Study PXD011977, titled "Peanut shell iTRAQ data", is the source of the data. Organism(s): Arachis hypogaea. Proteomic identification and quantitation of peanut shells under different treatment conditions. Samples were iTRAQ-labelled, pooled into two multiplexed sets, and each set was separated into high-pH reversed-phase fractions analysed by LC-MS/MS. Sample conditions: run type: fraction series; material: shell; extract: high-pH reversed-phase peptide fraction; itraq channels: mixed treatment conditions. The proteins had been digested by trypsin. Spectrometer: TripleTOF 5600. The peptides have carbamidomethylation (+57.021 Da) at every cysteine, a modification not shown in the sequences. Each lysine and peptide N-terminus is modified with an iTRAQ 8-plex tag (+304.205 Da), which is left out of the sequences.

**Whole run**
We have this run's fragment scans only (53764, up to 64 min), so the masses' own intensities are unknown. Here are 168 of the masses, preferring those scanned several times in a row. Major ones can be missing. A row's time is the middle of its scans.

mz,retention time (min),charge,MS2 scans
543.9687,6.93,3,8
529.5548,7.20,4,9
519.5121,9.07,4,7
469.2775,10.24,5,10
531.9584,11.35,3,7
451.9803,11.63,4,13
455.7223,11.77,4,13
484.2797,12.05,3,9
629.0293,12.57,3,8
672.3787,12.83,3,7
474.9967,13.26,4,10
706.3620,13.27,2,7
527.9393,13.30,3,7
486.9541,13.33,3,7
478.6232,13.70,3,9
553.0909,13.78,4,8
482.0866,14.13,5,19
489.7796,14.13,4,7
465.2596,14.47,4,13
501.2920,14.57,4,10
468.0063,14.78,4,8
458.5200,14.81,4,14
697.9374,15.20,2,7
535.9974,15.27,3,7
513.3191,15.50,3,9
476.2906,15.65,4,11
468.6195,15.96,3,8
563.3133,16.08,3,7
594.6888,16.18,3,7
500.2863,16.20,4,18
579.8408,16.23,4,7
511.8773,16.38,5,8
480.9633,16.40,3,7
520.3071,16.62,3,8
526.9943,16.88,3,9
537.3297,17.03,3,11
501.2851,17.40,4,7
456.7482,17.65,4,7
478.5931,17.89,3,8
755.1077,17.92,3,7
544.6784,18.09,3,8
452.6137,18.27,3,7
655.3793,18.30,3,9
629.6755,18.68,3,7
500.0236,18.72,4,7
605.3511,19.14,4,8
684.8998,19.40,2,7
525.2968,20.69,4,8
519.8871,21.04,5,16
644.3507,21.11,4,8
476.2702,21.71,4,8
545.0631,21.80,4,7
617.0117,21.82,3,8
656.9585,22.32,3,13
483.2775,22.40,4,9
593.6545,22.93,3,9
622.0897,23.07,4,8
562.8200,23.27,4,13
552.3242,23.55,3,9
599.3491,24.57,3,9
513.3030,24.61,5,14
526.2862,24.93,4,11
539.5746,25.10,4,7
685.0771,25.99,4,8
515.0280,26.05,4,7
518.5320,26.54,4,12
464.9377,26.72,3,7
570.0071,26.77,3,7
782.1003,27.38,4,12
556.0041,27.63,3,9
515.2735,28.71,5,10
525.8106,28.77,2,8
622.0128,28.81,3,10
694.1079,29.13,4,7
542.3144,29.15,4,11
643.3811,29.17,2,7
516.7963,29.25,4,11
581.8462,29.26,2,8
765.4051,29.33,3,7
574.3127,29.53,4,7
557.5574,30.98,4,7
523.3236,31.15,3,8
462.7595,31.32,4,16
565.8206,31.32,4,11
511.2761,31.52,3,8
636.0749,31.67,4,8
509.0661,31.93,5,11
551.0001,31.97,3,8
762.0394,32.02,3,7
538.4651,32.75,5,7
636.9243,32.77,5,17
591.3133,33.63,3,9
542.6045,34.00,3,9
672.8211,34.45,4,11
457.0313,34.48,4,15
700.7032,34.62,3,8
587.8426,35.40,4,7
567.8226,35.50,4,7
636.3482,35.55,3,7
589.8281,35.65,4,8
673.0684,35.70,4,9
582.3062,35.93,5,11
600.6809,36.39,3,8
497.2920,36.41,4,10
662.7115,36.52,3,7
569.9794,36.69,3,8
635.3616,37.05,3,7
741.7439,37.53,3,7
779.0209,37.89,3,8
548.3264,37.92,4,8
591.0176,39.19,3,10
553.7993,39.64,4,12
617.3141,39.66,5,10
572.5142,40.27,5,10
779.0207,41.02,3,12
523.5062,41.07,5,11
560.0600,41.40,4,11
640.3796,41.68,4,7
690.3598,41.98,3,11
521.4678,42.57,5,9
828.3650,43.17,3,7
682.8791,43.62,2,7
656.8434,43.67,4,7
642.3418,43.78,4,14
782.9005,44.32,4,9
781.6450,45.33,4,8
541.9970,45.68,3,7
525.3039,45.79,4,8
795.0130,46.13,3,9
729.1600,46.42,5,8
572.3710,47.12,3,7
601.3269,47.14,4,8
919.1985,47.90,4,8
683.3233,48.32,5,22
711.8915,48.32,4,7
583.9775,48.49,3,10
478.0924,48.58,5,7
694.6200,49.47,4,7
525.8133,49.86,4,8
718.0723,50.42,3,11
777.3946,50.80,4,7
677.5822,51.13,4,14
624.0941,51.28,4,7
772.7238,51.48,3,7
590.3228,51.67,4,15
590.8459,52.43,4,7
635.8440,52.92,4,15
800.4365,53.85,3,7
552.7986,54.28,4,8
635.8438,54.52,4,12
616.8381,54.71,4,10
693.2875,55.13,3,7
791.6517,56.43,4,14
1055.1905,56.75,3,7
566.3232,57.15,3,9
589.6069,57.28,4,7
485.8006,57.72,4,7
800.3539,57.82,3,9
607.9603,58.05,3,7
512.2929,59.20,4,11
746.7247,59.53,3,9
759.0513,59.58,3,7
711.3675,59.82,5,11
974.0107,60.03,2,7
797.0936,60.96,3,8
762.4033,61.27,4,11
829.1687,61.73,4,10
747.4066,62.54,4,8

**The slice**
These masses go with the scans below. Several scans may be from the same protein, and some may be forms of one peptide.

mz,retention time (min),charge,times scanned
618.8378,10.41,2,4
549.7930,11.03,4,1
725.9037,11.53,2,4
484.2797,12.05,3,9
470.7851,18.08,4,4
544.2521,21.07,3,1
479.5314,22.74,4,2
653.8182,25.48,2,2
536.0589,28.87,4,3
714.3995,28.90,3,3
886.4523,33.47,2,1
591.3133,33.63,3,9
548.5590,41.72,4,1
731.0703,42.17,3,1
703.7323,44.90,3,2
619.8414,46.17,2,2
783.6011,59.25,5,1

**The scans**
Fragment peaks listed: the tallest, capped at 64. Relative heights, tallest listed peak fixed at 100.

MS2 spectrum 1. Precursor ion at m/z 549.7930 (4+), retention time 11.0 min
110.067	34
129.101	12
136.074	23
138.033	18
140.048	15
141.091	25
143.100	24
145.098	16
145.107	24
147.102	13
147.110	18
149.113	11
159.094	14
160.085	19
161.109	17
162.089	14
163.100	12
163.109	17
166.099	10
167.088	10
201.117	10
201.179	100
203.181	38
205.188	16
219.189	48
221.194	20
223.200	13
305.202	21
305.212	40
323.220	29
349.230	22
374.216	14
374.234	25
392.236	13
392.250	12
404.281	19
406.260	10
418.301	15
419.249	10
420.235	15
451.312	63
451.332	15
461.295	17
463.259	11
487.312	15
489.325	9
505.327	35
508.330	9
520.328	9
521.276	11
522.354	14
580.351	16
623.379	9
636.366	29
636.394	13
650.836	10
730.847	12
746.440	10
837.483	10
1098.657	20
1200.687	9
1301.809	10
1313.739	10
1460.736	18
Fragment matches:
451.312,y1 +K
522.354,y2 +A
305.202,y3++ +S
650.836,y8++
1460.736,y9 +C
730.847,y9++
392.250,b1 +S
505.327,b2 +L
636.366,b3 +M
487.312,b2-H2O
136.074,imm. Y
305.212,whole tag
Possible identities:
1. SLMVCQDRYESAK with an M+1 precursor: confident, 99%
Source protein: Protein FAM136A (Ahy_B09g094525, A0A444XBH5)

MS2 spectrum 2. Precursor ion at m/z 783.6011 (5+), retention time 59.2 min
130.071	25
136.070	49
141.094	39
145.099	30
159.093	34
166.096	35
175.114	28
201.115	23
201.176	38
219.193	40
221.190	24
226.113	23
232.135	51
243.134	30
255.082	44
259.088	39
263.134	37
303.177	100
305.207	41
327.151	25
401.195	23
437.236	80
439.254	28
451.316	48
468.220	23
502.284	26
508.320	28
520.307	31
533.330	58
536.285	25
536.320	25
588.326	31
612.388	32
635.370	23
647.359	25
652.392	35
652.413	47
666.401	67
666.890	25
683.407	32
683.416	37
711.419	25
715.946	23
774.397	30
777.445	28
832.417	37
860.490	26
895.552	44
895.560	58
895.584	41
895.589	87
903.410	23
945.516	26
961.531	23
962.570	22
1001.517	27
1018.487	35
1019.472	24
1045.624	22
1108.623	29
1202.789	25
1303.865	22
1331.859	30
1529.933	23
Fragment matches:
303.177,y2 +QR
612.388,b3 +GLH
683.416,b4 +A
895.560,b6 +VL
666.401,b10++
715.946,b11++ +V
1529.933,b12 +V
159.093,imm. W
Possible identities:
1. GLHAVLPPIEVVLGSIANADPSSPQEWEDGLDQR: tentative, 60%
2. anything else: tentative, 40%
Source protein: Mg-protoporphyrin IX chelatase (Ahy_B05g078844, A0A444Z872), if the peptide is right

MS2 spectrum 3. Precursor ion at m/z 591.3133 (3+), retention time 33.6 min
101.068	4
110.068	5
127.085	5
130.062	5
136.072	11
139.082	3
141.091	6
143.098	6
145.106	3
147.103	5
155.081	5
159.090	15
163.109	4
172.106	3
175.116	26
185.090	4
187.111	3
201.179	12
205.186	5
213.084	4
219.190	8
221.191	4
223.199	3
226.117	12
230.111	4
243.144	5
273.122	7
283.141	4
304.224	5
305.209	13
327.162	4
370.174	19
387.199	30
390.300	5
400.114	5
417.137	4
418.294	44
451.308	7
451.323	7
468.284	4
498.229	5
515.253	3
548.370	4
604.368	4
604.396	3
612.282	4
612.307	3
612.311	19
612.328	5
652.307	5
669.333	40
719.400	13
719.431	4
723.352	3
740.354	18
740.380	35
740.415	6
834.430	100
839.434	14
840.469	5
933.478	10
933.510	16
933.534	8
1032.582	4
Fragment matches:
175.116,y1 +R
387.199,y3 +PD
515.253,y4 +Q
612.311,y5 +P
669.333,y6 +G
740.380,y7 +A
839.434,y8 +V
418.294,b1 +L
604.368,b2 +W
719.400,b3 +D
834.430,b4 +D
933.510,b5 +V
1032.582,b6 +V
273.122,y2-NH3
370.174,y3-NH3
498.229,y4-NH3
652.307,y6-NH3
723.352,y7-NH3
390.300,a1
155.081,GP internal
226.117,PQ internal
283.141,GPQ internal
159.090,imm. W
Possible identities:
1. LWDDVVAGPQPDR: confident, 99%
Source protein: Auxin-repressed protein (Ahy_A03g011537, A0A445DR17)

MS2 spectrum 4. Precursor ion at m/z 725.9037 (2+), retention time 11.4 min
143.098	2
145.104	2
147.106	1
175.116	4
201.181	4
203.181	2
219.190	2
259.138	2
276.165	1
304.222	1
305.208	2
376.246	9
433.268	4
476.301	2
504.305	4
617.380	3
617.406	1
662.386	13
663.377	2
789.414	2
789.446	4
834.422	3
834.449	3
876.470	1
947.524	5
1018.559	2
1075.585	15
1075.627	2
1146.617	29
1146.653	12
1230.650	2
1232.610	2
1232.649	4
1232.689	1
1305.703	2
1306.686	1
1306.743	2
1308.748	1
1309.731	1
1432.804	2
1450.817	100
Fragment matches:
175.116,y1 +R
276.165,y2 +T
662.386,y6
834.422,y8 +GD
947.524,y9 +L
1018.559,y10 +A
1075.585,y11 +G
376.246,b1 +A
433.268,b2 +G
504.305,b3 +A
617.380,b4 +L
789.446,b6 +GD
876.470,b7 +S
259.138,y2-NH3
1450.817,precursor
305.208,whole tag
Possible identities:
1. AGALGDSVTVTR: confident, 99%
Source protein: Large ribosomal subunit protein eL22 (Ahy_A02g005028, A0A445E5G6)

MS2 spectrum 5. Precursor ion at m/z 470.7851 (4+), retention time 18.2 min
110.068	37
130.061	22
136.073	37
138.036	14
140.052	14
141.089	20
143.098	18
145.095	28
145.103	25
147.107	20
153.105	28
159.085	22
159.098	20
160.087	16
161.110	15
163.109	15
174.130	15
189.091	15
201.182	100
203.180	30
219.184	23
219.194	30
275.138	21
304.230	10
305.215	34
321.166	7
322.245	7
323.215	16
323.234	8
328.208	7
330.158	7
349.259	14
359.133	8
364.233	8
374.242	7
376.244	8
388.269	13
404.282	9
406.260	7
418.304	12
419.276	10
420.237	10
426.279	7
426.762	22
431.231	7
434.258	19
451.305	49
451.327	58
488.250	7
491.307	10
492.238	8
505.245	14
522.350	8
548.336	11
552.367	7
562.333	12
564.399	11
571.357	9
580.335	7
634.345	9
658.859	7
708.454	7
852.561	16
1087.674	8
Fragment matches: -
Possible identities: no confident match

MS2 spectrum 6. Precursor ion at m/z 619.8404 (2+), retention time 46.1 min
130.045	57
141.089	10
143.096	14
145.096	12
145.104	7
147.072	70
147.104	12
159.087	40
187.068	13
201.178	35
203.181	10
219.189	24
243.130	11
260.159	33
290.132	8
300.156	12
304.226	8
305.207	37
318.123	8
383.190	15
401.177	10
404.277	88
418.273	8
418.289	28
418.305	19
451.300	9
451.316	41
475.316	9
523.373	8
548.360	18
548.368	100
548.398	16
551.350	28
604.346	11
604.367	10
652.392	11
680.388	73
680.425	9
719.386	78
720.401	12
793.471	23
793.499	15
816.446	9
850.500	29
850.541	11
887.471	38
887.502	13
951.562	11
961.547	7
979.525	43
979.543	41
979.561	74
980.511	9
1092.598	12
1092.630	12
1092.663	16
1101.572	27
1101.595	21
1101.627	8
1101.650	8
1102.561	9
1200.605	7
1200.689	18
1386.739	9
Fragment matches:
260.159,y2 +LQ
404.277,b1 +V
551.350,b2 +F
680.388,b3 +E
793.471,b4 +L
850.500,b5 +G
979.543,b6 +E
1092.630,b7 +L
243.130,y2-NH3
961.547,b6-H2O
652.392,a3
300.156,ELG internal
Possible identities:
1. VFELGELQ: confident, 99%
Source protein: Uncharacterized protein (Ahy_A03g012384, A0A445DTA5)
Likely also present: IGEDPAVDVWMADNLPK, charge 4, m/z 620.33; its peaks: y1 451.316, b2 475.316, y2 548.368, b4 719.386, b6 887.471, y7 1092.598, b8 1101.572

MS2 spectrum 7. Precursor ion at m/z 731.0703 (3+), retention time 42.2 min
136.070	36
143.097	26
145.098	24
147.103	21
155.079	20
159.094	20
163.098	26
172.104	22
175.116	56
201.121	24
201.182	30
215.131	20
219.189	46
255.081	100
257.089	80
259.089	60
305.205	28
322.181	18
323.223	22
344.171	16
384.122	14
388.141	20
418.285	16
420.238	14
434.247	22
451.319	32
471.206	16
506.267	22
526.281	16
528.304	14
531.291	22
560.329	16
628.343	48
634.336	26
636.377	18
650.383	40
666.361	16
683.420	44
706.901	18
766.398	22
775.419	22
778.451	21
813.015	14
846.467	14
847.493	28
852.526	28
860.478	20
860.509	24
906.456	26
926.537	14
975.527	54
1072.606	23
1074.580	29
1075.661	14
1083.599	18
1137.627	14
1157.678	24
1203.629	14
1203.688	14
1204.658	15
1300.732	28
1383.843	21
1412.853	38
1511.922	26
Fragment matches:
175.116,y1 +R
322.181,y2 +F
506.267,y4 +PS
634.336,y6 +GA
860.509,y8 +LL
975.527,y9 +D
560.329,b7++
666.361,b9++ +PD
Possible identities:
1. SRPVVEFPDLLGAPSFR: fairly confident, 90%
Source protein: Glycosyltransferase (Ahy_B03g068286, A0A445A982)

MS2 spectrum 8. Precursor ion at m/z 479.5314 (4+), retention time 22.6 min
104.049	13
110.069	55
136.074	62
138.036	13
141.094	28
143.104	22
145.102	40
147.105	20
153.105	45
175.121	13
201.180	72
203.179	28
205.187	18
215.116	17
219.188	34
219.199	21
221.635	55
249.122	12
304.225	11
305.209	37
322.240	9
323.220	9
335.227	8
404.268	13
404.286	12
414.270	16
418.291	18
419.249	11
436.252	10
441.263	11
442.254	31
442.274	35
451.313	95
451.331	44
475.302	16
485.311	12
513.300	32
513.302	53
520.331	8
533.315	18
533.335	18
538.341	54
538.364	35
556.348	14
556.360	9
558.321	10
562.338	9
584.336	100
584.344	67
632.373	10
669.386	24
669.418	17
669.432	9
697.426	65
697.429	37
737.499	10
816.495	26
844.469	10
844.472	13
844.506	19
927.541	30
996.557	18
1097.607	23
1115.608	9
Fragment matches:
451.313,y1 +K
538.341,y2 +S
669.386,y3 +M
442.254,y5++ +TI
442.274,b1 +H
221.635,b1++
513.302,b2 +A
584.344,b3 +A
697.429,b4 +L
844.506,b5 +F
520.331,y2-H2O
927.541,b6-H2O
1115.608,b8-H2O
558.321,b8-H2O++
414.270,a1
485.311,a2
556.348,a3
669.432,a4
816.495,a5
110.069,imm. H
305.209,whole tag
Possible identities:
1. HAALFTSTIMSK: confident, 99%
Source protein: Thiamine thiazole synthase, chloroplastic (THI1, A0A445D891)

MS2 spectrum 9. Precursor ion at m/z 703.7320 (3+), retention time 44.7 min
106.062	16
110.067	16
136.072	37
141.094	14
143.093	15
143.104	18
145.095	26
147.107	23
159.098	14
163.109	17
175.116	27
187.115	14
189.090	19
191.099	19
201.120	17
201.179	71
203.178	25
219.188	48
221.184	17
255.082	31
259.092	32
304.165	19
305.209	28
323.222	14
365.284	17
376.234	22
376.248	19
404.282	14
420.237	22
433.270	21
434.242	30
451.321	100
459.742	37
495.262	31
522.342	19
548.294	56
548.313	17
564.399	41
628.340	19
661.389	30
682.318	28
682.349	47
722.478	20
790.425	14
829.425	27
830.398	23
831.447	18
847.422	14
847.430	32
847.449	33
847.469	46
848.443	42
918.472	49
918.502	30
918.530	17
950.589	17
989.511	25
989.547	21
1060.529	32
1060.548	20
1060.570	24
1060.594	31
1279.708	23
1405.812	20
Fragment matches:
451.321,y1 +K
564.399,y2 +I
722.478,y4 +SA
950.589,y6 +LD
376.248,b1 +A
433.270,b2 +G
548.294,b3 +D
661.389,b4 +I
790.425,b5 +E
847.449,b6 +G
918.472,b7 +A
989.511,b8 +A
1060.548,b9 +A
829.425,b6-H2O
305.209,whole tag
Possible identities:
1. AGDIEGAAAVLDSAIK: confident, 99%
Source protein: Signal recognition particle subunit SRP72 (Ahy_B03g061843, A0A444ZS70)

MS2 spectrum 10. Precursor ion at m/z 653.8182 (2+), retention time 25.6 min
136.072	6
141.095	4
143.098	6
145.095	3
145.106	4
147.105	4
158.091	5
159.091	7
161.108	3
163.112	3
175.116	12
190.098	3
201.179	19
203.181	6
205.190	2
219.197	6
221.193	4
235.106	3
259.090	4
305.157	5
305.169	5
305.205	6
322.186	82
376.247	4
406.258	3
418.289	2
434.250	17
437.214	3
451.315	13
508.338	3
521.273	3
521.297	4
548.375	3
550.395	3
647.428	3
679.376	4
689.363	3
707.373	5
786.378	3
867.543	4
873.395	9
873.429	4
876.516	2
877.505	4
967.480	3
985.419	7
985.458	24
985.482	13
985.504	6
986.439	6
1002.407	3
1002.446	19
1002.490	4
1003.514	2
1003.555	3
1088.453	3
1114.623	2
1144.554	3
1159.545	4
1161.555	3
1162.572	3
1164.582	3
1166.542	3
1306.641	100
Fragment matches:
175.116,y1 +R
322.186,y2 +F
437.214,y3 +D
873.395,y6 +SWY
434.250,b1 +E
521.297,b2 +S
707.373,b3 +W
985.458,b5 +YD
158.091,y1-NH3
305.157,y2-NH3
689.363,b3-H2O
406.258,a1
679.376,a3
1306.641,precursor
159.091,imm. W
Possible identities:
1. ESWYDFR: confident, 99%
Source protein: Probable glucan 1,3-alpha-glucosidase (Ahy_B08g089200, A0A444XX03)

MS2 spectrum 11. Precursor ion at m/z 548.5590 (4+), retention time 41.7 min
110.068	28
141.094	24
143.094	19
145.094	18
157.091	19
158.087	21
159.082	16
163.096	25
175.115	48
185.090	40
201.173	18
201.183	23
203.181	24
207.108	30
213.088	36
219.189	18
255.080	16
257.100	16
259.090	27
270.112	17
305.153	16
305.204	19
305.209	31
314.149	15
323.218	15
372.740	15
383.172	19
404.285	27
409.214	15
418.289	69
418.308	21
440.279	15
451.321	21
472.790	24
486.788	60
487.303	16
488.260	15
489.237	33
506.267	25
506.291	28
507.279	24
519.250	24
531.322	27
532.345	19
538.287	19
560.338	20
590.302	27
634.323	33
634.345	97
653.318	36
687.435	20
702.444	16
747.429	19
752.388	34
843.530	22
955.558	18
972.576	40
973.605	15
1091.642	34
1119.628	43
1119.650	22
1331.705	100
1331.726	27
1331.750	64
The same neutral mass as scan 7, in a different charge state and at about the same time. Shared peaks include scan 7's b7++, y4 and y6.
Fragment matches:
409.214,y3 +SFR
506.267,y4 +P
634.323,y6 +GA
747.429,y7 +L
488.260,y9++ +DL
372.740,b4++
843.530,b5 +V
972.576,b6 +E
486.788,b6++
1119.650,b7 +F
560.338,b7++
1331.726,b9 +PD
489.237,y4-NH3
531.322,b2-NH3
955.558,b6-NH3
1091.642,a7
305.209,whole tag
Possible identities:
1. SRPVVEFPDLLGAPSFR: confident, 99%
Source protein: Glycosyltransferase (Ahy_B03g068286, A0A445A982)

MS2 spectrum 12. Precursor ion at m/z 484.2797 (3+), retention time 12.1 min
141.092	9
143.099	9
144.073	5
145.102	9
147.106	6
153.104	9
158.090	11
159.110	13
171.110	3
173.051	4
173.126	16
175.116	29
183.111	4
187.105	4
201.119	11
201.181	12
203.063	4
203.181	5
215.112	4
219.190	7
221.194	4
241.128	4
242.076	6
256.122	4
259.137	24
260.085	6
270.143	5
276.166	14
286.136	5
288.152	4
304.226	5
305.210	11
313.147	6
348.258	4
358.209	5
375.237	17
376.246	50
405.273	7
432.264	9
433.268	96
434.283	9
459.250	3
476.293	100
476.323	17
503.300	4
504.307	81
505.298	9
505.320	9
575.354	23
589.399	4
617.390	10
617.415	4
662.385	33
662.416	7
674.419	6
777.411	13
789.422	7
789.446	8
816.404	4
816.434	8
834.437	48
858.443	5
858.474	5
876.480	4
Same neutral mass as scan 4, in a different charge state. Shared peaks include that scan's b3, b4, b6, b7, y1, y2, y6 and y8.
Fragment matches:
175.116,y1 +R
276.166,y2 +T
375.237,y3 +V
575.354,y5 +VT
662.385,y6 +S
777.411,y7 +D
834.437,y8 +G
376.246,b1 +A
433.268,b2 +G
504.307,b3 +A
617.390,b4 +L
674.419,b5 +G
789.446,b6 +D
876.480,b7 +S
158.090,y1-NH3
259.137,y2-NH3
358.209,y3-NH3
459.250,y4-NH3
816.434,y8-H2O
858.474,b7-H2O
348.258,a1
405.273,a2
589.399,a4
Possible identities:
1. AGALGDSVTVTR: confident, 99%
Source protein: Large ribosomal subunit protein eL22 (Ahy_A02g005028, A0A445E5G6)

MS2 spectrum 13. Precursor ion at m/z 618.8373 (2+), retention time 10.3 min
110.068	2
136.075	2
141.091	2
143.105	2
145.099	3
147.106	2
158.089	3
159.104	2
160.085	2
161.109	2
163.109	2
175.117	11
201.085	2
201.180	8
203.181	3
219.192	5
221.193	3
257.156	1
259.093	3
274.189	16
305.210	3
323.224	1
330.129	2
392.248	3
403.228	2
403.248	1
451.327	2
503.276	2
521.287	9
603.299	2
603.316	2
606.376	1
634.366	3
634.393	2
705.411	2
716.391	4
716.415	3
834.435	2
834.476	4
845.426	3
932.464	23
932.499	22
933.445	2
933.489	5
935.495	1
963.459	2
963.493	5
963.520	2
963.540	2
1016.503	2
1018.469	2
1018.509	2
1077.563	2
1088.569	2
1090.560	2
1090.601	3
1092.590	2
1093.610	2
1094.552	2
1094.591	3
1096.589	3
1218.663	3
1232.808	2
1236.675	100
Fragment matches:
175.117,y1 +R
274.189,y2 +V
403.228,y3 +E
603.316,y5 +AE
716.391,y6 +I
845.426,y7 +E
392.248,b1 +S
521.287,b2 +E
634.366,b3 +I
705.411,b4 +A
834.435,b5 +E
963.493,b6 +E
158.089,y1-NH3
257.156,y2-NH3
503.276,b2-H2O
606.376,a3
935.495,a6
1236.675,precursor
330.129,AEE internal
305.210,whole tag
Possible identities:
1. SEIAEEVR: confident, 99%
Source protein: Uncharacterized protein (Ahy_B06g080530, A0A444YI88)

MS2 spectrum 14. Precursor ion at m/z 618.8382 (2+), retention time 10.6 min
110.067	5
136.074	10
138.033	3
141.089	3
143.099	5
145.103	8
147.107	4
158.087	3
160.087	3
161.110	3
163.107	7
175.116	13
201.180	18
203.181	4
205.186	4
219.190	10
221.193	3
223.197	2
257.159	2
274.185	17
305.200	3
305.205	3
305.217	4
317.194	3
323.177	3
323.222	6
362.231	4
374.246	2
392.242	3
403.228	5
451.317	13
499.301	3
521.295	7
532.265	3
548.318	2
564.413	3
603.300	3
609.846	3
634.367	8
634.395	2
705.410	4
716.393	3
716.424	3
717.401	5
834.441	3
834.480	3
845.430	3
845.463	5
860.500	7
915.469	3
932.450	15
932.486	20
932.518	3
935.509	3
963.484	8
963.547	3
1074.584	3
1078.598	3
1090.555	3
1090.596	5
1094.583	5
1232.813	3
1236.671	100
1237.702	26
Same precursor as scan 13 and at about the same time. Shared peaks include that scan's b4, b5, b6, y1, y2, y3, y6 and y7.
Fragment matches:
175.116,y1 +R
274.185,y2 +V
403.228,y3 +E
532.265,y4 +E
603.300,y5 +A
716.393,y6 +I
845.430,y7 +E
392.242,b1 +S
521.295,b2 +E
634.367,b3 +I
705.410,b4 +A
834.441,b5 +E
963.484,b6 +E
257.159,y2-NH3
609.846,precursor-H2O++
1236.671,precursor
Possible identities:
1. SEIAEEVR: confident, 99%
Source protein: Uncharacterized protein (Ahy_B06g080530, A0A444YI88)

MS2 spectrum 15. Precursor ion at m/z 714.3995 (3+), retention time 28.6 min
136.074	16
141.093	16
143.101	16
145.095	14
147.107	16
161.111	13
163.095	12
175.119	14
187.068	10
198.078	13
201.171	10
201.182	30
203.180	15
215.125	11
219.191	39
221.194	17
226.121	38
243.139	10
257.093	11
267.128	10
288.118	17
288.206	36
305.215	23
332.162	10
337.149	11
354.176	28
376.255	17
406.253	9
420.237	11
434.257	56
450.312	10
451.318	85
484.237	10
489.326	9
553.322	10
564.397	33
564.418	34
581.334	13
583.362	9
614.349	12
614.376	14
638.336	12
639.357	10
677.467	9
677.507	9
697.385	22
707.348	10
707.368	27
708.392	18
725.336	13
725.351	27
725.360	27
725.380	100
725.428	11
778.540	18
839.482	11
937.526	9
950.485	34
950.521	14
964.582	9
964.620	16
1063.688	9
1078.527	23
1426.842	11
Fragment matches:
451.318,y1 +K
564.397,y2 +I
778.540,y4 +TL
964.582,y6 +GE
434.257,b1 +E
581.334,b2 +F
638.336,b3 +G
725.380,b4 +S
950.485,b6 +PQ
1078.527,b7 +Q
707.368,b4-H2O
406.253,a1
553.322,a2
697.385,a4
708.392,precursor-H2O+++
288.118,GET internal
354.176,PQQ internal
Possible identities:
1. EFGSPQQVGETLIK: confident, 99%
Source protein: PsbP C-terminal domain-containing protein (Ahy_A04g017221, A0A445DAB3)

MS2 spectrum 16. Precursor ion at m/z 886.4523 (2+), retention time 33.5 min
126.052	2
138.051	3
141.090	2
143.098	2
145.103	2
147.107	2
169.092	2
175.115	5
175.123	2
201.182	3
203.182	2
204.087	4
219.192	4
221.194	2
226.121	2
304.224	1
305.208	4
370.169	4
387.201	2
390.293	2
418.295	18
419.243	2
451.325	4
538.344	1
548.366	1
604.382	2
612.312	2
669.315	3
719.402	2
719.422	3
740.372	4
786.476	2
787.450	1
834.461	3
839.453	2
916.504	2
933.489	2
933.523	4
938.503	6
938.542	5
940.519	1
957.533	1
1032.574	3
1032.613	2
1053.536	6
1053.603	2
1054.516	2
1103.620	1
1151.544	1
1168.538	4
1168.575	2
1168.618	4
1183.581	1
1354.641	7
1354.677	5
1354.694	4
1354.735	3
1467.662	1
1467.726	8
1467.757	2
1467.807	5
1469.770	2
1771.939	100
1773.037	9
The same neutral mass as scan 3, in a different charge state and at about the same time. Shared peaks include scan 3's b1, b2, b3, b6, y3, y5, y7 and y8.
Fragment matches:
387.201,y3 +PDR
612.312,y5 +PQ
740.372,y7 +AG
839.453,y8 +V
938.503,y9 +V
1053.536,y10 +D
1168.575,y11 +D
1354.641,y12 +W
418.295,b1 +L
604.382,b2 +W
719.402,b3 +D
933.489,b5 +DV
1032.574,b6 +V
1103.620,b7 +A
370.169,y3-NH3
1151.544,y11-NH3
669.315,y12-NH3++
1771.939,precursor
226.121,AGP internal
Possible identities:
1. LWDDVVAGPQPDR: confident, 99%
Source protein: Auxin-repressed protein (Ahy_A03g011537, A0A445DR17)

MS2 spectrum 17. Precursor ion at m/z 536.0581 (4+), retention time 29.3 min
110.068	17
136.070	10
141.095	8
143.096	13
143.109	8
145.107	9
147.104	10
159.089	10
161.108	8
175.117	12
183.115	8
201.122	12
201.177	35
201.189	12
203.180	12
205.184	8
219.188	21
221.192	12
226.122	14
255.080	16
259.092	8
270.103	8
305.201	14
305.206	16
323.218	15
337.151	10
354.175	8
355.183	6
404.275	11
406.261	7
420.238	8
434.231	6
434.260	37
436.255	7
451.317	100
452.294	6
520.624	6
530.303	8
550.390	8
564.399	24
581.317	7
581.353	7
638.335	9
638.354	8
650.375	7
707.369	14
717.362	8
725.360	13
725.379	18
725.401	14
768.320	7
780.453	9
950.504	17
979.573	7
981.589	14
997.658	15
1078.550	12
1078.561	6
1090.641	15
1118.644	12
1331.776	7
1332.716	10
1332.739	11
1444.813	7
The same neutral mass as scan 15, in a different charge state. Recurring here: that scan's b1, b4, b6, b7, y1 and y2.
Fragment matches:
451.317,y1 +K
564.399,y2 +I
434.260,b1 +E
581.317,b2 +F
638.354,b3 +G
725.379,b4 +S
950.504,b6 +PQ
1078.550,b7 +Q
707.369,b4-H2O
406.261,a1
Possible identities:
1. EFGSPQQVGETLIK: confident, 99%
Source protein: PsbP C-terminal domain-containing protein (Ahy_A04g017221, A0A445DAB3)

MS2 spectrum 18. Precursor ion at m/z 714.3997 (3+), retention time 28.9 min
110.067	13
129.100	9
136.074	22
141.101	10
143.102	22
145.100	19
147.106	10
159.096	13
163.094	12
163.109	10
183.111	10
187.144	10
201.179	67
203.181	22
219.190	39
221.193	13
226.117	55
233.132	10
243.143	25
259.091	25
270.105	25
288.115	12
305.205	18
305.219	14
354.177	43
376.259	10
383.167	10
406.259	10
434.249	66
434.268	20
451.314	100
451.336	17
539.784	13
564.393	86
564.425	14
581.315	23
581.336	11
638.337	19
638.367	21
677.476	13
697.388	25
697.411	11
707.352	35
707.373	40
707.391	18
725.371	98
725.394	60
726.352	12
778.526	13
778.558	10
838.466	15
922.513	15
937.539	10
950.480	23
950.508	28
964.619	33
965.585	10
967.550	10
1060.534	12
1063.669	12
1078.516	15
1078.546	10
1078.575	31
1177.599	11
The same precursor as scan 15 and at about the same time. Recurring here: scan 15's b1, b3, b4, b6, b7, y1, y2 and y4.
Fragment matches:
451.314,y1 +K
564.393,y2 +I
677.476,y3 +L
778.526,y4 +T
1063.669,y7 +VGE
434.249,b1 +E
581.315,b2 +F
638.337,b3 +G
725.371,b4 +S
950.480,b6 +PQ
1078.546,b7 +Q
1177.599,b8 +V
707.352,b4-H2O
1060.534,b7-H2O
406.259,a1
270.105,GET-H2O internal
288.115,GET internal
Possible identities:
1. EFGSPQQVGETLIK: confident, 99%
Source protein: PsbP C-terminal domain-containing protein (Ahy_A04g017221, A0A445DAB3)

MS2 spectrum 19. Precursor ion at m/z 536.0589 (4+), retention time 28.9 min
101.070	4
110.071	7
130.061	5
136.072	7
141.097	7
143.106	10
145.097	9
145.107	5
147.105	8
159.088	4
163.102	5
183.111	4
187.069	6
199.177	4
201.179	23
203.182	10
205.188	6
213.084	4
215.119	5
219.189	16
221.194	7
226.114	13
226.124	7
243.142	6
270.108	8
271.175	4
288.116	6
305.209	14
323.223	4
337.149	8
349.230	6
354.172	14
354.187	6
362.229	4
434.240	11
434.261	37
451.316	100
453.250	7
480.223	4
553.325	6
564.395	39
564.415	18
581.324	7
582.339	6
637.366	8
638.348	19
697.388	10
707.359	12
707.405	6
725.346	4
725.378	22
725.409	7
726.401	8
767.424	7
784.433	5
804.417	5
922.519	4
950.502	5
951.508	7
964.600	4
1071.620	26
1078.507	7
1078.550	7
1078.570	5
Same precursor as scan 17 and at about the same time. Shared peaks include that scan's b1, b2, b3, b4, b6, b7, y1 and y2.
Fragment matches:
451.316,y1 +K
564.395,y2 +I
964.600,y6
434.261,b1 +E
581.324,b2 +F
638.348,b3 +G
725.378,b4 +S
950.502,b6 +PQ
1078.550,b7 +Q
707.359,b4-H2O
804.417,b5-H2O
553.325,a2
697.388,a4
101.070,imm. Q
Possible identities:
1. EFGSPQQVGETLIK: confident, 99%
Source protein: PsbP C-terminal domain-containing protein (Ahy_A04g017221, A0A445DAB3)

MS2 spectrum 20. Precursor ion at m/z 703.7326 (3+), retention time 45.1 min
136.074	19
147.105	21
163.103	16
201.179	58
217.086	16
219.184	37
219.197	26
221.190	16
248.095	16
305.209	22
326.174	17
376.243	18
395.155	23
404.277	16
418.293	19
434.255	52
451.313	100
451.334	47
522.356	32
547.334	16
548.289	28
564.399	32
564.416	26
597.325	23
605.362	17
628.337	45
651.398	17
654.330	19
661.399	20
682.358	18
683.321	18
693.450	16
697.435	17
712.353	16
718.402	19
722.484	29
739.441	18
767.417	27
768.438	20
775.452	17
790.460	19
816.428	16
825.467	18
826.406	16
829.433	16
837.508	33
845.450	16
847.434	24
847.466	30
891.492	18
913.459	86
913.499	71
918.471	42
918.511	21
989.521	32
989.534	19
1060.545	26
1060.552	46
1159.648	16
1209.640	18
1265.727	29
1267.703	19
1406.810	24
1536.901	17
Same precursor as scan 9 and at about the same time. The peaks in common include scan 9's b3, b6, b7, b8, b9, y1, y2 and y4.
Fragment matches:
451.313,y1 +K
564.399,y2 +I
722.484,y4 +SA
837.508,y5 +D
376.243,b1 +A
548.289,b3 +GD
847.434,b6 +IEG
918.471,b7 +A
989.521,b8 +A
1060.552,b9 +A
1159.648,b10 +V
651.398,y11-H2O++
829.433,b6-H2O
305.209,whole tag
Possible identities:
1. AGDIEGAAAVLDSAIK: confident, 98%
Source protein: Signal recognition particle subunit SRP72 (Ahy_B03g061843, A0A444ZS70)

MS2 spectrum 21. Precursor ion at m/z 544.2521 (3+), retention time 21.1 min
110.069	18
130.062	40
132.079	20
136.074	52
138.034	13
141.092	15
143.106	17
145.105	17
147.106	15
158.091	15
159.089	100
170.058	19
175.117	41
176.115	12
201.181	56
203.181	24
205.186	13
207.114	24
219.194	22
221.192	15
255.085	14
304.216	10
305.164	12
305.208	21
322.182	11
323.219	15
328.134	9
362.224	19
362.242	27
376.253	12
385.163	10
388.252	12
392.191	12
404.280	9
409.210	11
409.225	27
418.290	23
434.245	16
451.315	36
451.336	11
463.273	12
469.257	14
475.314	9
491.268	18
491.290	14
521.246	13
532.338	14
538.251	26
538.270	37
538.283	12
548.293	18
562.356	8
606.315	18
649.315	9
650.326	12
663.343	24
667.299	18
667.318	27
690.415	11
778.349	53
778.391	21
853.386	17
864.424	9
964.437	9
Fragment matches:
175.117,y1 +R
322.182,y2 +F
409.225,y3 +S
538.270,y4 +E
667.299,y5 +E
853.386,y6 +W
491.268,b2 +GE
548.293,b3 +G
778.349,b5 +DD
964.437,b6 +W
158.091,y1-NH3
305.164,y2-NH3
392.191,y3-NH3
521.246,y4-NH3
463.273,a2
538.251,precursor-H2O+++
159.089,imm. W
305.208,whole tag
Possible identities:
1. GEGDDWEESFR: confident, 99%
Source protein: Probable glucan 1,3-alpha-glucosidase (Ahy_B08g089200, A0A444XX03)

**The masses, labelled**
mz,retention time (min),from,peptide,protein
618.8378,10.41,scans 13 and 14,SEIAEEVR,Uncharacterized protein (A0A444YI88)
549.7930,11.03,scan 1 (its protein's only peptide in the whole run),SLMVCQDRYESAK with an M+1 precursor,Protein FAM136A (A0A444XBH5) (rests on one peptide)
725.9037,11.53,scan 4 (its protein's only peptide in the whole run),AGALGDSVTVTR,Large ribosomal subunit protein eL22 (A0A445E5G6) (rests on one peptide)
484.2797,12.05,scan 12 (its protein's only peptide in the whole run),AGALGDSVTVTR,Large ribosomal subunit protein eL22 (A0A445E5G6) (rests on one peptide)
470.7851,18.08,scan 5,unknown,-
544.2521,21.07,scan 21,GEGDDWEESFR,"Probable glucan 1,3-alpha-glucosidase (A0A444XX03)"
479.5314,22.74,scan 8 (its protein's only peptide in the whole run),HAALFTSTIMSK,THI1 (rests on one peptide)
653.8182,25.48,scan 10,ESWYDFR,"Probable glucan 1,3-alpha-glucosidase (A0A444XX03)"
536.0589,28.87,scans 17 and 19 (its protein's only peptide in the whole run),EFGSPQQVGETLIK,PsbP C-terminal domain-containing protein (A0A445DAB3) (rests on one peptide)
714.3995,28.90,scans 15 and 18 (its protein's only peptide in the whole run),EFGSPQQVGETLIK,PsbP C-terminal domain-containing protein (A0A445DAB3) (rests on one peptide)
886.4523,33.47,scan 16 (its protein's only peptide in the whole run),LWDDVVAGPQPDR,Auxin-repressed protein (A0A445DR17) (rests on one peptide)
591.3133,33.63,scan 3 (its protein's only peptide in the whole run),LWDDVVAGPQPDR,Auxin-repressed protein (A0A445DR17) (rests on one peptide)
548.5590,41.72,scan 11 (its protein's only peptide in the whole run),SRPVVEFPDLLGAPSFR,Glycosyltransferase (A0A445A982) (rests on one peptide)
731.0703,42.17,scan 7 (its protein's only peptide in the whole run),SRPVVEFPDLLGAPSFR,Glycosyltransferase (A0A445A982) (rests on one peptide)
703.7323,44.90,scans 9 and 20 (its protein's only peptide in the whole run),AGDIEGAAAVLDSAIK,Signal recognition particle subunit SRP72 (A0A444ZS70) (rests on one peptide)
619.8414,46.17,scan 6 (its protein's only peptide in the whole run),VFELGELQ,Uncharacterized protein (A0A445DTA5) (rests on one peptide)
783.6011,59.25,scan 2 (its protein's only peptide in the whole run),GLHAVLPPIEVVLGSIANADPSSPQEWEDGLDQR (uncertain),"Mg-protoporphyrin IX chelatase (A0A444Z872), if the peptide is right (rests on one peptide)"

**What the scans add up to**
- Scans 10 and 21: 2 peptides of Probable glucan 1,3-alpha-glucosidase (Ahy_B08g089200, A0A444XX03). These scans cover residues 198-208 and 749-755 of its 927 residues.